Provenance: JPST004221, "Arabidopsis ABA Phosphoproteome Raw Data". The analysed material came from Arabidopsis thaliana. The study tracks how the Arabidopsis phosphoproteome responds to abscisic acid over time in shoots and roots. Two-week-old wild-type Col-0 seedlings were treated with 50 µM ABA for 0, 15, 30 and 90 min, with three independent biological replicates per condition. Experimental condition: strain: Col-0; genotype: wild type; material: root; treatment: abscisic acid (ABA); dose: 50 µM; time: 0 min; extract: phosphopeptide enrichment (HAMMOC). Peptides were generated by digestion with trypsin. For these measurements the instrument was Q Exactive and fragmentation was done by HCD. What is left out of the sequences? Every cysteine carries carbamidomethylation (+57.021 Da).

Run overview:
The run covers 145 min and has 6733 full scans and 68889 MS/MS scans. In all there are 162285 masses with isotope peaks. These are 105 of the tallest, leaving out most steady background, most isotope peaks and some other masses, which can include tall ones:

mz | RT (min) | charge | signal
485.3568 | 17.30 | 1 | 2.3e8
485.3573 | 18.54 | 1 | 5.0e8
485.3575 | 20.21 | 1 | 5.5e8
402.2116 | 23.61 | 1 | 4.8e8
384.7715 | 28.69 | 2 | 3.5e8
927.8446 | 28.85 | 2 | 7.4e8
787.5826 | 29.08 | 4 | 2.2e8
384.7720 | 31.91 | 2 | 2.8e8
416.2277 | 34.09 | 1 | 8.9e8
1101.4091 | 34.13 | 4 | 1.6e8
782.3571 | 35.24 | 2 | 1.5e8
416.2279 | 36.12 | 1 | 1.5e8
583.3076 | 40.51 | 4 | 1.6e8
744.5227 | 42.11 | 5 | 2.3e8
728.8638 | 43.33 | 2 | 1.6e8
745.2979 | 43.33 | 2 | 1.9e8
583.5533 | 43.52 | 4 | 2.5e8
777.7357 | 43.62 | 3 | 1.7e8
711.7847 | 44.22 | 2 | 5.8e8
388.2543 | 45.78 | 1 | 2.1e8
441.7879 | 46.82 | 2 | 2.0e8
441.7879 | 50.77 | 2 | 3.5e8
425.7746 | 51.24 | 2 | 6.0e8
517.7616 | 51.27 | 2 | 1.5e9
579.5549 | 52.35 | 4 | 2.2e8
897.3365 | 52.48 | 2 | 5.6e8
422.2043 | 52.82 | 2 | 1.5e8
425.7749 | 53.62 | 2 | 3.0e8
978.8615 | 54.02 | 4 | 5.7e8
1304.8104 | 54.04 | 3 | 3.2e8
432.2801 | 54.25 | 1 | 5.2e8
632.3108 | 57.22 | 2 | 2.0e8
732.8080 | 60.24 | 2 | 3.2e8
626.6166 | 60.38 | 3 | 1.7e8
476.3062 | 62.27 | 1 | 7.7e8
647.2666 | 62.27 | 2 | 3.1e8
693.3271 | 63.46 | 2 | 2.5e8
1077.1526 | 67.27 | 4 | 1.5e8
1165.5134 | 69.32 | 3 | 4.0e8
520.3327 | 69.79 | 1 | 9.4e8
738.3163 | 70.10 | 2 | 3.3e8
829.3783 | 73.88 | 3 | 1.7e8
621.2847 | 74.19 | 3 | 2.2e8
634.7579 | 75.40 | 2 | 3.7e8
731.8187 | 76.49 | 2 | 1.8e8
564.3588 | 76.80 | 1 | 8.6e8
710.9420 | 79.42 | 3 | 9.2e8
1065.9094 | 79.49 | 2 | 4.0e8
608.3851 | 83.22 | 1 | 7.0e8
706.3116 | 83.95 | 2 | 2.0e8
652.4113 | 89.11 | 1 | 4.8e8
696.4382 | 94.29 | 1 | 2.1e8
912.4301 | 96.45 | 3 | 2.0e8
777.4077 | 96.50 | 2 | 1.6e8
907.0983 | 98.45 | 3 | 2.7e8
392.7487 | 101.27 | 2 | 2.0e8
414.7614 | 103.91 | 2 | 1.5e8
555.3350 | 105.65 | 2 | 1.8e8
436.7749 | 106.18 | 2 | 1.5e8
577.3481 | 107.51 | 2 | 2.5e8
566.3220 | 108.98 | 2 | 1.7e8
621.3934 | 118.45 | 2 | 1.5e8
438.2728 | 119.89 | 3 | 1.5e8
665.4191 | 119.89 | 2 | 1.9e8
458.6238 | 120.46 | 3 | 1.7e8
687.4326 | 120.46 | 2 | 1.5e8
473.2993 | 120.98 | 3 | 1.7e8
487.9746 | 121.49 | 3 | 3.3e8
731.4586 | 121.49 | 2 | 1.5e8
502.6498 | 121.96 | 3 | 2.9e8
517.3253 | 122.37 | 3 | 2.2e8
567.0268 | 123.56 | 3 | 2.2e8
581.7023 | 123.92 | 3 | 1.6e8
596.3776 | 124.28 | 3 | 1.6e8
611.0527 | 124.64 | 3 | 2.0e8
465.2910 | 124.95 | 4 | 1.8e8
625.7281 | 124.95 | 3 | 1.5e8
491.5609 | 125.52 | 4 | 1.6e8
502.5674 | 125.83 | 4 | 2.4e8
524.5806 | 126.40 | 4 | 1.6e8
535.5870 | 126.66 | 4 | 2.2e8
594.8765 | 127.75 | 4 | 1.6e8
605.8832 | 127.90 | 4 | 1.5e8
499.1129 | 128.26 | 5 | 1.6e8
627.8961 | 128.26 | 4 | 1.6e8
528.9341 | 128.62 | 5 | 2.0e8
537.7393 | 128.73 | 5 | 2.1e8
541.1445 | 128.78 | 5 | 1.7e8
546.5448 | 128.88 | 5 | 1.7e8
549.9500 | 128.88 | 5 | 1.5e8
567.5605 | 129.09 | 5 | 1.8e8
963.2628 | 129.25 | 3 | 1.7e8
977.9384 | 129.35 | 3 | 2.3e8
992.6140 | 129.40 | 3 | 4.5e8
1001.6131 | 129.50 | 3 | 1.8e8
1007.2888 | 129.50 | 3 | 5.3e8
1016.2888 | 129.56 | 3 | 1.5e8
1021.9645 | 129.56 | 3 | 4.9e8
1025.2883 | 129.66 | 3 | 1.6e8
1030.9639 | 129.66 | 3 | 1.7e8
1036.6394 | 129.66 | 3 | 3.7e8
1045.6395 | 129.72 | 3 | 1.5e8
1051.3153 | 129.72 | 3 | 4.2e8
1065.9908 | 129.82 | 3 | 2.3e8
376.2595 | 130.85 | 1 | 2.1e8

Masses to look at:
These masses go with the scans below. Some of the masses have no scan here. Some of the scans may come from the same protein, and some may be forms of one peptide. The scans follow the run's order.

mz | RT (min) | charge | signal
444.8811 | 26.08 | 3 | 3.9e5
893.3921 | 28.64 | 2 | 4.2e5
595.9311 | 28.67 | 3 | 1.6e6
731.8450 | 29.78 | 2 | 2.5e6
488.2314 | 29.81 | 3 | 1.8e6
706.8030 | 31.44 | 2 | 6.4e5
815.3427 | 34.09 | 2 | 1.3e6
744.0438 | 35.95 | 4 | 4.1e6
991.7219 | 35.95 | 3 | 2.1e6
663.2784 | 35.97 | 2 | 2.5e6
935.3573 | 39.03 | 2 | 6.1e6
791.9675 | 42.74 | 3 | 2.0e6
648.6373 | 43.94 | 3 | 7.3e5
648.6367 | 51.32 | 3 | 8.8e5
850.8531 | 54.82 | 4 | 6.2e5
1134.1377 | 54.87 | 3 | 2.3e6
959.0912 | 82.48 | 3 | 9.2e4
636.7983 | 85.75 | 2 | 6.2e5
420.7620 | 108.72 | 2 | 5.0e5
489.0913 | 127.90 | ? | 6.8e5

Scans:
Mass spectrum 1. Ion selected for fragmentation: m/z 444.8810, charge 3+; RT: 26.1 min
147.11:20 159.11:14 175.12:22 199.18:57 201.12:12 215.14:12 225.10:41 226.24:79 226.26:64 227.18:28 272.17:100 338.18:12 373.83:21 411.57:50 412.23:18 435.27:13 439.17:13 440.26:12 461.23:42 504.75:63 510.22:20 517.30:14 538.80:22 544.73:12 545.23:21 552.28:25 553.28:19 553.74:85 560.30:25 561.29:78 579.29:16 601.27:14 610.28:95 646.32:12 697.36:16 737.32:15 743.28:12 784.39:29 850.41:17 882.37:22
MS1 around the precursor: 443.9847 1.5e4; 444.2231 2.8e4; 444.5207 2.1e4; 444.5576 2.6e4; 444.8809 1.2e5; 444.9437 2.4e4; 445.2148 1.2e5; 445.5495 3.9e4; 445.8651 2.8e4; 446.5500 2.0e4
Peak identities: 175.12 y1+, 272.17 y2+, 439.17 y3+, 882.37 y7+, 510.22 y8++, 553.74 y9++, 610.28 y10++, 227.18 b2+, 440.26 y4-H3PO4+, 697.36 y6-H3PO4+, 784.39 y7-H3PO4+, 461.23 y8-H3PO4++, 504.75 y9-H3PO4++, 544.73 y9-H2O++, 545.23 y9-NH3++, 561.29 y10-H3PO4++, 601.27 y10-H2O++, 199.18 a2+, 201.12 int. LS, 225.10 int. SH, 338.18 int. LSH
Matches: {"ILSHSQEVS(+79.97)PR": "99%"}

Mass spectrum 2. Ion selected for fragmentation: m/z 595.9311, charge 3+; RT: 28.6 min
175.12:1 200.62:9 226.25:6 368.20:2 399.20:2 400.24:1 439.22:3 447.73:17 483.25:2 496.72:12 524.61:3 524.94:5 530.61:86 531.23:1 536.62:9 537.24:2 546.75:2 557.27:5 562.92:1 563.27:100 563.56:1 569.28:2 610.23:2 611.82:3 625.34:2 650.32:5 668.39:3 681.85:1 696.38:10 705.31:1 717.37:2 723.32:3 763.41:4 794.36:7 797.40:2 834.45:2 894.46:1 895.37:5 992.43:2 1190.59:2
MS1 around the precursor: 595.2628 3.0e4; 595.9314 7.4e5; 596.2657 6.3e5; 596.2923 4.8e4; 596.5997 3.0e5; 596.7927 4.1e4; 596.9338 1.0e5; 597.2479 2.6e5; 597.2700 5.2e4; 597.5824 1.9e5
Peak identities: 175.12 y1+, 895.37 y7+, 992.43 y8+, 496.72 y8++, 610.23 b6+, 723.32 b7+, 794.36 b8+, 400.24 y3-H3PO4+, 200.62 y3-H3PO4++, 797.40 y7-H3PO4+, 399.20 y7-H3PO4++, 894.46 y8-H3PO4+, 447.73 y8-H3PO4++, 483.25 y9-H3PO4++, 611.82 y12-H3PO4++, 368.20 b4-H3PO4+, 625.34 b7-H3PO4+, 705.31 b7-H2O+, 696.38 b8-H3PO4+, 1190.59 b13-H3PO4+, 563.27 p-H3PO4+++
Matches: {"RAAS(+79.97)GSLAPPNADRS(+79.97)R": "90%"}

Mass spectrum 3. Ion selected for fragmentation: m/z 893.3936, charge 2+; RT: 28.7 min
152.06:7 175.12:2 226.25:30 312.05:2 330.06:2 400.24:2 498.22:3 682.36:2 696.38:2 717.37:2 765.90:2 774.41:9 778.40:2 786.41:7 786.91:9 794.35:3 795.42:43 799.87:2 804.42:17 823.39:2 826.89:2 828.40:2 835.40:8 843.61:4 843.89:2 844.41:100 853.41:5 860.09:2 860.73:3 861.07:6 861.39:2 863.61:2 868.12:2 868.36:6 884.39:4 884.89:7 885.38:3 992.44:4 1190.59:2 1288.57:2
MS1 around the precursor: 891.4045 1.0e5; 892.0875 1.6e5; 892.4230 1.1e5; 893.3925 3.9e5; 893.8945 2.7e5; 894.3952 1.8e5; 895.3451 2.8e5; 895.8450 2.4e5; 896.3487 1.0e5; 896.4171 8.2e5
Peak identities: 175.12 y1+, 498.22 y3+, 992.44 y8+, 794.35 b8+, 1288.57 b13+, 400.24 y3-H3PO4+, 696.38 b8-H3PO4+, 1190.59 b13-H3PO4+, 844.41 p-H3PO4++, 884.39 p-H2O++, 884.89 p-NH3++
Matches: {"RAAS(+79.97)GSLAPPNADRS(+79.97)R": "35%", "RAASGS(+79.97)LAPPNADRS(+79.97)R": "25%"}

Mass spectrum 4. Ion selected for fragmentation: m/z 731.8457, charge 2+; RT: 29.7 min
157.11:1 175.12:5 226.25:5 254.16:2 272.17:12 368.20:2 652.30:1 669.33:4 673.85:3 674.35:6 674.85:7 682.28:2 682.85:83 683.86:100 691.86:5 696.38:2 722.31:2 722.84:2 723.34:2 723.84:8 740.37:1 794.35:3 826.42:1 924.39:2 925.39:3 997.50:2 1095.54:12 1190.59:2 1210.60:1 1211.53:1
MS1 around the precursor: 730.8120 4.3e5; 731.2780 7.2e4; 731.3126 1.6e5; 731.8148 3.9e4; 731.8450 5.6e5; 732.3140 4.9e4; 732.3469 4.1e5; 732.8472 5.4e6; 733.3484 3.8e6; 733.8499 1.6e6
Compared with scan 2, the neutral mass is about 323.09 Da lighter. Shared peaks include scan 2's b8+ and y1+. Moved by the same mass: scan 2's y8+ to 669.33 (y6+ here).
Peak identities: 175.12 y1+, 669.33 y6+, 740.37 y7+, 997.50 y10+, 794.35 b8+, 157.11 y1-H2O+, 652.30 y6-NH3+, 368.20 b4-H3PO4+, 696.38 b8-H3PO4+, 1190.59 b13-H3PO4+, 682.85 p-H3PO4++, 722.84 p-H2O++, 723.34 p-H2O++ isotope
Matches: {"RAAS(+79.97)GSLAPPNADR": "90%"}

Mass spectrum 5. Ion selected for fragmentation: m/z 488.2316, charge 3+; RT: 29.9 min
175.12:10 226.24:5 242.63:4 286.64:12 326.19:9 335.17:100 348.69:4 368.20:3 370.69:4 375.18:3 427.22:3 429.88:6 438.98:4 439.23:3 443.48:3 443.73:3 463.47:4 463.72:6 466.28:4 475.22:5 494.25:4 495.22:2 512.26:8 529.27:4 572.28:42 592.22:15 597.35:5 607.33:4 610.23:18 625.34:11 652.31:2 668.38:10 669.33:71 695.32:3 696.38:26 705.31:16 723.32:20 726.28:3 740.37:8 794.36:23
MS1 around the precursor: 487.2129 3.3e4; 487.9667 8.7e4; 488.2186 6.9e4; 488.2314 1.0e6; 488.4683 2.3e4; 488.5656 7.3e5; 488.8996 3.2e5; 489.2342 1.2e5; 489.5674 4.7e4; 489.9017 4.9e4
The same neutral mass as scan 4, in a different charge state and at about the same time. The peaks in common include scan 4's b8+, y1+, y6+ and y7+.
Peak identities: 175.12 y1+, 475.22 y4+, 572.28 y5+, 286.64 y5++, 669.33 y6+, 335.17 y6++, 740.37 y7+, 370.69 y7++, 610.23 b6+, 723.32 b7+, 794.36 b8+, 652.31 y6-NH3+, 368.20 b4-H3PO4+, 512.26 b6-H3PO4+, 592.22 b6-H2O+, 625.34 b7-H3PO4+, 705.31 b7-H2O+, 696.38 b8-H3PO4+, 348.69 b8-H3PO4++, 695.32 a7+, 495.22 int. PPNAD
Matches: {"RAAS(+79.97)GSLAPPNADR": "99%"}

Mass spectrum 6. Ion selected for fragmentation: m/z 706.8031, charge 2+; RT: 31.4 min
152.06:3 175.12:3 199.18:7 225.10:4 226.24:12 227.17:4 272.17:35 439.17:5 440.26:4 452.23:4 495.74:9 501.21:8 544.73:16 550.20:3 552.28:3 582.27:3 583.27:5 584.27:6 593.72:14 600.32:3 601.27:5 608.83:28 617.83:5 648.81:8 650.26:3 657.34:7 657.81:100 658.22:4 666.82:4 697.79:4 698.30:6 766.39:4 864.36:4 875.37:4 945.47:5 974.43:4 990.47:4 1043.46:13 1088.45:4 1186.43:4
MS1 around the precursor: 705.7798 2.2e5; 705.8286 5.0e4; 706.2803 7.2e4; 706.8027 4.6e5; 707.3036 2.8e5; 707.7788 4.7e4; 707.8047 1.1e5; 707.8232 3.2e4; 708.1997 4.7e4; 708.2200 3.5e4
Compared with scan 1, this peptide measures about 79.97 Da heavier. The peaks in common include that scan's b2+, y1+, y2+ and y3+. Shifted by that mass, divided by the ion's charge: that scan's y8++ to 550.20, y9++ to 593.72, y10++ to 650.26.
Peak identities: 175.12 y1+, 272.17 y2+, 439.17 y3+, 550.20 y8++, 1186.43 y9+, 593.72 y9++, 650.26 y10++, 227.17 b2+, 875.37 b7+, 974.43 b8+, 440.26 y4-H3PO4+, 864.36 y7-H3PO4+, 501.21 y8-H3PO4++, 1088.45 y9-H3PO4+, 544.73 y9-H3PO4++, 601.27 y10-H3PO4++, 1043.46 b9-H3PO4+, 199.18 a2+, 657.81 p-H3PO4++, 697.79 p-H2O++, 225.10 int. SH, 698.30 p-H2O++ isotope
Matches: {"ILSHS(+79.97)QEVS(+79.97)PR": "99%"}

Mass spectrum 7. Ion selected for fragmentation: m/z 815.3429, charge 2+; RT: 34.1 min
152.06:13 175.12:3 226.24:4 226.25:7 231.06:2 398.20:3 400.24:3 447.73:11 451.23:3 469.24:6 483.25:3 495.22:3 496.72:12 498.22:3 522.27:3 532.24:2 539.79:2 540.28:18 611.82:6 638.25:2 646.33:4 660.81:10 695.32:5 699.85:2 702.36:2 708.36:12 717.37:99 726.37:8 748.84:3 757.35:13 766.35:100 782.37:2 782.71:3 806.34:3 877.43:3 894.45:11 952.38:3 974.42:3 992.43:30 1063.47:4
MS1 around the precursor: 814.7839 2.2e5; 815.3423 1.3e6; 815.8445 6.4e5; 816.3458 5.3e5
Against scan 2, this peptide measures about 156.10 Da lighter. Shared peaks include scan 2's y1+, y8+ and y8++. Shifted by that mass: scan 2's b8+ to 638.25 (b7+ here).
Peak identities: 175.12 y1+, 498.22 y3+, 992.43 y8+, 496.72 y8++, 1063.47 y9+, 532.24 y9++, 660.81 y12++, 638.25 b7+, 400.24 y3-H3PO4+, 894.45 y8-H3PO4+, 974.42 y8-H2O+, 447.73 y8-H3PO4++, 483.25 y9-H3PO4++, 539.79 y10-H3PO4++, 611.82 y12-H3PO4++, 695.32 y13-H3PO4++, 469.24 b6-H3PO4+, 540.28 b7-H3PO4+, 766.35 p-H3PO4++, 806.34 p-H2O++, 495.22 int. PPNAD
Matches: {"AAS(+79.97)GSLAPPNADRS(+79.97)R": "99%"}

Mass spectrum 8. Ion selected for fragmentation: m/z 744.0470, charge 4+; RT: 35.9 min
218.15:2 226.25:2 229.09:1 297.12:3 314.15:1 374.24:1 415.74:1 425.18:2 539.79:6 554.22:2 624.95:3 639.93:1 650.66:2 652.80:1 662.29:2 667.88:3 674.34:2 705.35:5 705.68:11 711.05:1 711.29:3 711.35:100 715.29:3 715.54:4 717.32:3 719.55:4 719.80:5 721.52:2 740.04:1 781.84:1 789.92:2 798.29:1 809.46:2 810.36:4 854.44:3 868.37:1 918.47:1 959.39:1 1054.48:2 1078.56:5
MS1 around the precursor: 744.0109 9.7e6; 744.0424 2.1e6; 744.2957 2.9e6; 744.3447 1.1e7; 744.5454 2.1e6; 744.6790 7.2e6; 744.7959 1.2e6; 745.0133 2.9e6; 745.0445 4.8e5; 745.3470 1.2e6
Peak identities: 218.15 y2+, 415.74 y7++, 652.80 y11++, 717.32 y12++, 781.84 y13++, 810.36 y14++, 229.09 b2+, 959.39 y17-H3PO4++, 719.55 p-H3PO4++++, 719.80 p-H3PO4++++ isotope
Matches: {"NNNEKGDDANS(+79.97)DGEEDEDDLRVDEAK": "90%"}

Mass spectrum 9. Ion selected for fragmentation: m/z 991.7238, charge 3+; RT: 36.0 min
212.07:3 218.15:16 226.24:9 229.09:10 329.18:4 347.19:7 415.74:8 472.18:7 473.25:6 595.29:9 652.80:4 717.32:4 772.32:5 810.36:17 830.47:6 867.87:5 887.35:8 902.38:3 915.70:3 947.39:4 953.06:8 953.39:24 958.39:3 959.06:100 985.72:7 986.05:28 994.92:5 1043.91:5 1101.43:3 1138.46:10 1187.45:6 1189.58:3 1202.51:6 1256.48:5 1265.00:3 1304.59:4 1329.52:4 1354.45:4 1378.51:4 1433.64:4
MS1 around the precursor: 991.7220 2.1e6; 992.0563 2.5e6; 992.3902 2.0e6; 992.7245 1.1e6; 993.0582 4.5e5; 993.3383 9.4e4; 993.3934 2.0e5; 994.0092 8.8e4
Same neutral mass as scan 8, at another charge and at about the same time. Recurring here: that scan's b2+, y2+, y7++, y11++, y12++ and y14++.
Peak identities: 218.15 y2+, 347.19 y3+, 830.47 y7+, 415.74 y7++, 473.25 y8++, 1189.58 y10+, 595.29 y10++, 1304.59 y11+, 652.80 y11++, 1433.64 y12+, 717.32 y12++, 810.36 y14++, 867.87 y15++, 1043.91 y18++, 1101.43 y19++, 1187.45 y21++, 229.09 b2+, 472.18 b4+, 772.32 b7+, 887.35 b8+, 958.39 b9+, 1354.45 b12+, 1256.48 b22++, 1378.51 b24++, 329.18 y3-H2O+, 902.38 y16-H3PO4++, 994.92 y18-H3PO4++, 1138.46 y21-H3PO4++, 1202.51 y22-H3PO4++, 212.07 b2-NH3+, 1265.00 b23-H3PO4++, 1329.52 b24-H3PO4++, 959.06 p-H3PO4+++, 985.72 p-H2O+++, 986.05 p-NH3+++
Matches: {"NNNEKGDDANS(+79.97)DGEEDEDDLRVDEAK": "99%"}

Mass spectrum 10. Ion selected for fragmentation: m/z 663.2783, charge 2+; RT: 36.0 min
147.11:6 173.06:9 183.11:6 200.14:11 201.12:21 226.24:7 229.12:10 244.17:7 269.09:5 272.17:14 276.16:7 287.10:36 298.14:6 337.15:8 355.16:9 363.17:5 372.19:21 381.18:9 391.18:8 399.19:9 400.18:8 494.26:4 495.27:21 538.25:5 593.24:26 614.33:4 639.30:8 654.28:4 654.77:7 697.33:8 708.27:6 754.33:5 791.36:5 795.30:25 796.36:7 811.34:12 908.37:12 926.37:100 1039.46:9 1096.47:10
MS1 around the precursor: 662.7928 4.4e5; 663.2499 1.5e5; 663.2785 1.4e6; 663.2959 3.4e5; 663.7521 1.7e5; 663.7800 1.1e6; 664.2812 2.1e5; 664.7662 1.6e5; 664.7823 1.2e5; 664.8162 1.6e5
Peak identities: 147.11 y1+, 276.16 y2+, 391.18 y3+, 538.25 y4+, 639.30 y5+, 754.33 y6+, 811.34 y7+, 926.37 y8+, 1039.46 y9+, 173.06 b2+, 287.10 b3+, 400.18 b4+, 269.09 b3-H2O+, 372.19 a4+, 654.28 p-H2O++, 654.77 p-NH3++, 201.12 int. IN(+0.98)-CO, 229.12 int. IN(+0.98)
Matches: {"GDNIN(+0.98)GDTFDEK": "99%"}

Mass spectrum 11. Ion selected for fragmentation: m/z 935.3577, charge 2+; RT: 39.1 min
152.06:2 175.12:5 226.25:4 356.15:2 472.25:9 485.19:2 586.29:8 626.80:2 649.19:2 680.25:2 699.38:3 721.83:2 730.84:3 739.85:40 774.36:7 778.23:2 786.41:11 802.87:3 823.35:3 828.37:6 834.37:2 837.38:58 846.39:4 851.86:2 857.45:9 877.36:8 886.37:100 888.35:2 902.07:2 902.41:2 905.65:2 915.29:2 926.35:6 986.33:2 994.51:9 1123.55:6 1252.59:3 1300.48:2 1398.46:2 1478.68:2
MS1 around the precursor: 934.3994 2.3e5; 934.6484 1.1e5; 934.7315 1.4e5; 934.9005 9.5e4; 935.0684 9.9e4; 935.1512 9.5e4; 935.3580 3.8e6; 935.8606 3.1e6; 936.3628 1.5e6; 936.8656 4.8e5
Peak identities: 175.12 y1+, 472.25 y4+, 586.29 y5+, 699.38 y6+, 786.41 y7+, 857.45 y8+, 994.51 y9+, 1123.55 y10+, 1252.59 y11+, 626.80 y11++, 1478.68 y13+, 739.85 y13++, 823.35 y14++, 851.86 y15++, 1398.46 b12+, 730.84 y13-H2O++, 774.36 y14-H3PO4++, 802.87 y15-H3PO4++, 649.19 b6-H3PO4+, 778.23 b7-H3PO4+, 915.29 b8-H3PO4+, 986.33 b9-H3PO4+, 1300.48 b12-H3PO4+, 886.37 p-H3PO4++, 926.35 p-H2O++, 356.15 int. PEE, 485.19 int. PEEE
Matches: {"S(+79.97)GS(+79.97)PEEEHASINPAER": "99%"}

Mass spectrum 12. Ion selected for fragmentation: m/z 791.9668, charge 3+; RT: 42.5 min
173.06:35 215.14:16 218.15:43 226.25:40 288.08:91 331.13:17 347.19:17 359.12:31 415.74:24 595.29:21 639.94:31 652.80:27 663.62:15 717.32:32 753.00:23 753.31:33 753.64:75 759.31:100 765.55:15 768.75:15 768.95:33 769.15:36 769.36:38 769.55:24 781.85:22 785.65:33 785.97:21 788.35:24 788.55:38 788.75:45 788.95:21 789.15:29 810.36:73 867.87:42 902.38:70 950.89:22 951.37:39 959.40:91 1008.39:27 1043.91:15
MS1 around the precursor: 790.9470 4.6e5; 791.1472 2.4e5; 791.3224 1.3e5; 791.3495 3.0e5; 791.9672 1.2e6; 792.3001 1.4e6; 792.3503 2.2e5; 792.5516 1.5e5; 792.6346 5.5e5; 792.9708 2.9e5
Compared with scan 9, the neutral mass is about 599.27 Da lighter. Recurring here: scan 9's y3+, y7++, y10++, y11++, y12++, y14++, y15++ and y18++. Moved by the same mass: scan 9's b7+ to 173.06 (b2+ here), b8+ to 288.08 (b3+ here), b9+ to 359.12 (b4+ here).
Peak identities: 218.15 y2+, 347.19 y3+, 415.74 y7++, 595.29 y10++, 652.80 y11++, 717.32 y12++, 781.85 y13++, 810.36 y14++, 867.87 y15++, 951.37 y16++, 1008.39 y17++, 1043.91 y18++, 173.06 b2+, 288.08 b3+, 359.12 b4+, 902.38 y16-H3PO4++, 959.40 y17-H3PO4++, 331.13 a4+, 759.31 p-H3PO4+++, 785.97 p-H2O+++
Matches: {"GDDANS(+79.97)DGEEDEDDLRVDEAK": "99%"}

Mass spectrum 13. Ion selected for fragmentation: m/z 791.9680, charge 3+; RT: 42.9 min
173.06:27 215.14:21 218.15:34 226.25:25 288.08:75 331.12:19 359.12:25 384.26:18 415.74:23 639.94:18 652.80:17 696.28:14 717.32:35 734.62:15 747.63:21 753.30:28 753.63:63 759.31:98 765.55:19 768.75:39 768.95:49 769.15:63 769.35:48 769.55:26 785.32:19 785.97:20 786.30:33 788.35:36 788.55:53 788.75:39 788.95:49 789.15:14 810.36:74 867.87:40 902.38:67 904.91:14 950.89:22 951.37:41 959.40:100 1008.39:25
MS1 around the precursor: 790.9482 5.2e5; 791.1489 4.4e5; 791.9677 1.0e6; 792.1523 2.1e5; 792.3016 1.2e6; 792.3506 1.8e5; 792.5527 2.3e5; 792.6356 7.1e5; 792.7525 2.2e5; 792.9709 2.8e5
The same precursor as scan 12 and at about the same time. Shared peaks include scan 12's y2+, y7++, y11++, y12++, y14++, y15++, y16++ and y17++.
Peak identities: 218.15 y2+, 415.74 y7++, 652.80 y11++, 717.32 y12++, 810.36 y14++, 867.87 y15++, 951.37 y16++, 1008.39 y17++, 696.28 y18+++, 734.62 y19+++, 173.06 b2+, 288.08 b3+, 359.12 b4+, 902.38 y16-H3PO4++, 959.40 y17-H3PO4++, 331.12 a4+, 759.31 p-H3PO4+++, 785.97 p-H2O+++, 786.30 p-NH3+++
Matches: {"GDDANS(+79.97)DGEEDEDDLRVDEAK": "99%"}

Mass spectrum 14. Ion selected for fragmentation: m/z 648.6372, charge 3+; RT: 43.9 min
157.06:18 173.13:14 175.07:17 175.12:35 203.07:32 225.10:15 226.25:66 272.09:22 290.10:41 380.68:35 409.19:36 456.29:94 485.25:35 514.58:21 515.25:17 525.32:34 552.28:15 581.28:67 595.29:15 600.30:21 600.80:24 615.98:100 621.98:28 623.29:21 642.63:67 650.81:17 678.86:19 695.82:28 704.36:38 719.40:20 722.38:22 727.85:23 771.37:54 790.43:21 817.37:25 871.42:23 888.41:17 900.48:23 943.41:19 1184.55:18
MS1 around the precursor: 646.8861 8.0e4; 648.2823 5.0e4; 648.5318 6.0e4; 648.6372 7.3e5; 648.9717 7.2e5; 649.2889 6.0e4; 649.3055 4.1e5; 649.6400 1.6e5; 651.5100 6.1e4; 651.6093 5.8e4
Peak identities: 175.12 y1+, 456.29 y4+, 623.29 y5+, 380.68 y6++, 817.37 y7+, 409.19 y7++, 888.41 y8+, 595.29 y11++, 727.85 y13++, 771.37 y14++, 552.28 y15+++, 871.42 y16++, 581.28 y16+++, 203.07 b2+, 290.10 b3+, 943.41 b9+, 1184.55 b12+, 525.32 y5-H3PO4+, 719.40 y7-H3PO4+, 790.43 y8-H3PO4+, 650.81 y12-NH3++, 678.86 y13-H3PO4++, 722.38 y14-H3PO4++, 272.09 b3-H2O+, 695.82 b14-H3PO4++, 175.07 a2+, 615.98 p-H3PO4+++, 642.63 p-H2O+++, 225.10 int. SH
Matches: {"SDSLSHQTSLAGHS(+79.97)PLAR": "99%"}

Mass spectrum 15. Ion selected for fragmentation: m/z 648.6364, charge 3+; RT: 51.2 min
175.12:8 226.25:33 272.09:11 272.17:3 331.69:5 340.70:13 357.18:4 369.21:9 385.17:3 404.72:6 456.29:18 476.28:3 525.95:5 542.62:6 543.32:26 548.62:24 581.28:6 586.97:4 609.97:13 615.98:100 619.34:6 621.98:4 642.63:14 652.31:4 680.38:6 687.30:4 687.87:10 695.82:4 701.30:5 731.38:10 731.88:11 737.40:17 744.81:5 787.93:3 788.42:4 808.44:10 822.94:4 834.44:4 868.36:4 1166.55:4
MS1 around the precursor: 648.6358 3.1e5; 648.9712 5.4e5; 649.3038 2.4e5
Peak identities: 175.12 y1+, 456.29 y4+, 543.32 y5+, 680.38 y6+, 340.70 y6++, 737.40 y7+, 369.21 y7++, 808.44 y8+, 404.72 y8++, 619.34 y12++, 687.87 y13++, 731.38 y14++, 787.93 y15++, 701.30 b13++, 744.81 b14++, 331.69 y6-H2O++, 272.09 b3-H3PO4+, 385.17 b4-H3PO4+, 1166.55 b12-H3PO4+, 652.31 b13-H3PO4++, 695.82 b14-H3PO4++, 615.98 p-H3PO4+++, 642.63 p-H2O+++, 731.88 y14++ isotope, 788.42 y15++ isotope
Matches: {"S(+79.97)DSLSHQTSLAGHSPLAR": "65%", "SDS(+79.97)LSHQTSLAGHSPLAR": "35%"}

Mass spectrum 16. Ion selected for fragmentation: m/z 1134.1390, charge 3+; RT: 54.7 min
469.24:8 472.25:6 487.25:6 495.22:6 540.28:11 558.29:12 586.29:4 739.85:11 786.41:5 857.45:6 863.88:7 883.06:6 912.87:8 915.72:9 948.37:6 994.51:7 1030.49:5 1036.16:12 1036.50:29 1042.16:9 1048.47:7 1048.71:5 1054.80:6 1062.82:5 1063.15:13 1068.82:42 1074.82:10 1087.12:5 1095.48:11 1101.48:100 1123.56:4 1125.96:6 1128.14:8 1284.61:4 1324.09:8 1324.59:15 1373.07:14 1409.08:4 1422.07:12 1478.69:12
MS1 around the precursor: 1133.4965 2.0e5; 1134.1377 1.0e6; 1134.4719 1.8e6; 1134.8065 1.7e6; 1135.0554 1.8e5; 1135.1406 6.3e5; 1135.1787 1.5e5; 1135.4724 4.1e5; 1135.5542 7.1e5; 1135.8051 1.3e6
Compared with scan 11, this peptide measures about 1530.69 Da heavier. The peaks in common include that scan's y4+, y5+, y7+, y8+, y9+, y10+, y13+ and y13++.
Peak identities: 472.25 y4+, 586.29 y5+, 786.41 y7+, 857.45 y8+, 994.51 y9+, 1123.56 y10+, 1478.69 y13+, 739.85 y13++, 1422.07 y24++, 487.25 b6+, 558.29 b7+, 1125.96 y19-H3PO4++, 1373.07 y24-H3PO4++, 469.24 b6-H2O+, 540.28 b7-H2O+, 912.87 b18-H3PO4++, 1101.48 p-H3PO4+++, 1128.14 p-H2O+++, 495.22 int. PPNAD
Matches: {"AASGSLAPPNADRS(+79.97)RS(+79.97)GS(+79.97)PEEEHASINPAER": "80%"}

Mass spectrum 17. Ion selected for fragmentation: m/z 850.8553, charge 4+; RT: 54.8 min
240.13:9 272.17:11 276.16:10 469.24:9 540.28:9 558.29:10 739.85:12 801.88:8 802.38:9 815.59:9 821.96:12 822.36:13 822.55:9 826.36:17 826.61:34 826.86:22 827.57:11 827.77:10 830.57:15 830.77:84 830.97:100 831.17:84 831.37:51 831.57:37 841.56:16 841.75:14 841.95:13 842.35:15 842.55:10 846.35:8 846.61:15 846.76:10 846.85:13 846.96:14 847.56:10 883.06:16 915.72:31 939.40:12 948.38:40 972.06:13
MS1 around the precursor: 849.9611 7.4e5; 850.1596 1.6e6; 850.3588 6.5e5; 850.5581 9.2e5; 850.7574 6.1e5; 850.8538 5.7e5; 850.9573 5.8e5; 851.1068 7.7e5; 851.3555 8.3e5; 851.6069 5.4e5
Peak identities: none
Matches: no reliable match

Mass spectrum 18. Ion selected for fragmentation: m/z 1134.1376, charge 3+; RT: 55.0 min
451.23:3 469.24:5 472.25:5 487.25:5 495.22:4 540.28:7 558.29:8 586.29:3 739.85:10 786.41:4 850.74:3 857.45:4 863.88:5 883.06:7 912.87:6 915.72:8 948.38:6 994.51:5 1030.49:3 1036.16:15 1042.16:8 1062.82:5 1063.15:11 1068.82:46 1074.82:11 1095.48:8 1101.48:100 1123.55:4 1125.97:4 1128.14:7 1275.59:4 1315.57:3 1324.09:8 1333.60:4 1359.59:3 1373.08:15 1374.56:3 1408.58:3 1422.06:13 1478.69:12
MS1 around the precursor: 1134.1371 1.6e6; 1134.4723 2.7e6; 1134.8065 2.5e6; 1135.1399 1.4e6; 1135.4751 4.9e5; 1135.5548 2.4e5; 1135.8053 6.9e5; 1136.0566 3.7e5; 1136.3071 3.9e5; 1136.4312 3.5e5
Relative to scan 11, this peptide measures about 1530.69 Da heavier. Shared peaks include that scan's y4+, y5+, y7+, y8+, y9+, y10+, y13+ and y13++.
Peak identities: 472.25 y4+, 586.29 y5+, 786.41 y7+, 857.45 y8+, 994.51 y9+, 1123.55 y10+, 1478.69 y13+, 739.85 y13++, 1422.06 y24++, 487.25 b6+, 558.29 b7+, 1125.97 y19-H3PO4++, 1373.08 y24-H3PO4++, 469.24 b6-H2O+, 540.28 b7-H2O+, 912.87 b18-H3PO4++, 1101.48 p-H3PO4+++, 1128.14 p-H2O+++, 495.22 int. PPNAD
Matches: {"AASGSLAPPNADRS(+79.97)RS(+79.97)GS(+79.97)PEEEHASINPAER": "85%"}

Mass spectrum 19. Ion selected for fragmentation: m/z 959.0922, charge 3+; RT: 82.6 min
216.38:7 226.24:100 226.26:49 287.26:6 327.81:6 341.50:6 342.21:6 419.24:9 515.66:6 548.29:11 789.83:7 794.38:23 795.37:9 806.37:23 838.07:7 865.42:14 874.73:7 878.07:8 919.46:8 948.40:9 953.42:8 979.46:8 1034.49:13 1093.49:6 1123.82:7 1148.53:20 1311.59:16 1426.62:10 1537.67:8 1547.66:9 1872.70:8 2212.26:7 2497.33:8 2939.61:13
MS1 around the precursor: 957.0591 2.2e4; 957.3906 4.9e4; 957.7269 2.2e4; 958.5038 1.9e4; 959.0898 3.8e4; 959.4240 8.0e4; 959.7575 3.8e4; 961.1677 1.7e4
Peak identities: 419.24 y3+, 548.29 y4+, 806.37 y6+, 919.46 y7+, 1034.49 y8+, 1148.53 y9+, 1311.59 y10+, 1426.62 y11+, 794.38 b8+, 865.42 b9+, 979.46 b10+, 1093.49 b11+, 1537.67 y12-NH3+, 1547.66 b15-NH3+, 953.42 p-NH3+++
Matches: {"(-17.03)-QDRPAGSVANNNNQDYNDIEEEMIR": "99%"}

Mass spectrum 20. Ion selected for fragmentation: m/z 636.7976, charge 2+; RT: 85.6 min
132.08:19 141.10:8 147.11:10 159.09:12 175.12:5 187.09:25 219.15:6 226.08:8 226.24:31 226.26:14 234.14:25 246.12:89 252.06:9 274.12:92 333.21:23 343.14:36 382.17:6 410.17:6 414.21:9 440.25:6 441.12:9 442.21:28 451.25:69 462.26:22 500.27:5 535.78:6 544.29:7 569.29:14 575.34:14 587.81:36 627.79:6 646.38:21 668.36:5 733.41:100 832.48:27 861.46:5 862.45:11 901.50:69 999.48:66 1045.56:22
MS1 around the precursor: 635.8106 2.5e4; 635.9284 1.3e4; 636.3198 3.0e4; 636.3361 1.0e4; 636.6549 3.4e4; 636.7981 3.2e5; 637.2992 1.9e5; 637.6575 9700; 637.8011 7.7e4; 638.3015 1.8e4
Peak identities: 147.11 y1+, 234.14 y2+, 333.21 y3+, 462.26 y4+, 575.34 y5+, 646.38 y6+, 733.41 y7+, 832.48 y8+, 999.48 y9+, 274.12 b2+, 441.12 b3+, 901.50 y9-H3PO4+, 451.25 y9-H3PO4++, 544.29 y10-H3PO4++, 343.14 b3-H3PO4+, 442.21 b4-H3PO4+, 246.12 a2+, 587.81 p-H3PO4++, 627.79 p-H2O++, 159.09 immonium W
Matches: {"SWS(+79.97)VSALEVSK": "99%"}

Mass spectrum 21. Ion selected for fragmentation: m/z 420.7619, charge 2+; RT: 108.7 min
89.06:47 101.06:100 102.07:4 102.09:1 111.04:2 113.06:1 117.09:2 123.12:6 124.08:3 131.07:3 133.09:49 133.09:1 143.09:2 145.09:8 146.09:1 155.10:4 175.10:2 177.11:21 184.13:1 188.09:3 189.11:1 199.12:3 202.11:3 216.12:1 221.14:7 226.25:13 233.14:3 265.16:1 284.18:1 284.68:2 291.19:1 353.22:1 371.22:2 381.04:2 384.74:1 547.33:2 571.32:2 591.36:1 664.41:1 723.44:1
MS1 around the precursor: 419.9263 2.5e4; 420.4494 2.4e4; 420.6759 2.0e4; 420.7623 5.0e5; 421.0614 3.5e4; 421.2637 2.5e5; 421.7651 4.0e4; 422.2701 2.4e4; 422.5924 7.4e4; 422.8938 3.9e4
Peak identities: none
Matches: not identified

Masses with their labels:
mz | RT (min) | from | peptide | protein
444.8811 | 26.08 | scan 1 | ILSHSQEVS(+79.97)PR | Uncharacterized protein AT4g14740 (O23330)
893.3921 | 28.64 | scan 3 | RAAS(+79.97)GSLAPPNADRS(+79.97)R (only a guess) | PUX8, if the peptide is right
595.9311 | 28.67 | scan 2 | RAAS(+79.97)GSLAPPNADRS(+79.97)R | PUX8
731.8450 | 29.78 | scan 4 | RAAS(+79.97)GSLAPPNADR | PUX8
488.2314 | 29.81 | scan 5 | RAAS(+79.97)GSLAPPNADR | PUX8
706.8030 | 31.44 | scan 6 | ILSHS(+79.97)QEVS(+79.97)PR | Uncharacterized protein AT4g14740 (O23330)
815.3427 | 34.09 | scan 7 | AAS(+79.97)GSLAPPNADRS(+79.97)R | PUX8
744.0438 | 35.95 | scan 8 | NNNEKGDDANS(+79.97)DGEEDEDDLRVDEAK | SMP1
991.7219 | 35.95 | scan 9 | NNNEKGDDANS(+79.97)DGEEDEDDLRVDEAK | SMP1
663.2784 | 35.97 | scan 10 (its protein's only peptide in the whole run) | GDNIN(+0.98)GDTFDEK | DHS1 (rests on one peptide)
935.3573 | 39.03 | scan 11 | S(+79.97)GS(+79.97)PEEEHASINPAER | PUX8
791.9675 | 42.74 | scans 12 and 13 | GDDANS(+79.97)DGEEDEDDLRVDEAK | SMP1
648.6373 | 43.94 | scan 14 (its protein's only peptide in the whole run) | SDSLSHQTSLAGHS(+79.97)PLAR | Serine/arginine repetitive matrix protein (A0A178VYY7) (rests on one peptide)
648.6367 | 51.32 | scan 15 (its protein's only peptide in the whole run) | S(+79.97)DSLSHQTSLAGHSPLAR (site uncertain) | Serine/arginine repetitive matrix protein (A0A178VYY7) (rests on one peptide)
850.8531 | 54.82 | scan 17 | unknown | -
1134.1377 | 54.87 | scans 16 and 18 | AASGSLAPPNADRS(+79.97)RS(+79.97)GS(+79.97)PEEEHASINPAER | PUX8
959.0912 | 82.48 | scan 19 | (-17.03)-QDRPAGSVANNNNQDYNDIEEEMIR | PUX8
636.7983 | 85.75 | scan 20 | SWS(+79.97)VSALEVSK | Uncharacterized protein AT4g14740 (O23330)
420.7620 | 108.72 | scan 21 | unknown | -
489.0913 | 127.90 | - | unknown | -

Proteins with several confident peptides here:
- Scans 1, 6 and 20: 2 peptides of Uncharacterized protein AT4g14740 (dl3410c, O23330). These scans cover residues 31-41 and 100-110 of its 495 residues.
- Scans 2, 4, 5, 7, 11, 18 and 19: 6 peptides of Plant UBX domain-containing protein 8 (PUX8, F4JPR7). These scans cover residues 180-204 and 310-341 of its 564 residues. Scans 3 and 16 may belong here too.
- Scans 8, 9, 12 and 13: 2 peptides of Pre-mRNA-splicing factor SLU7-A (SMP1, Q9SHY8). These scans cover residues 183-208 of its 535 residues.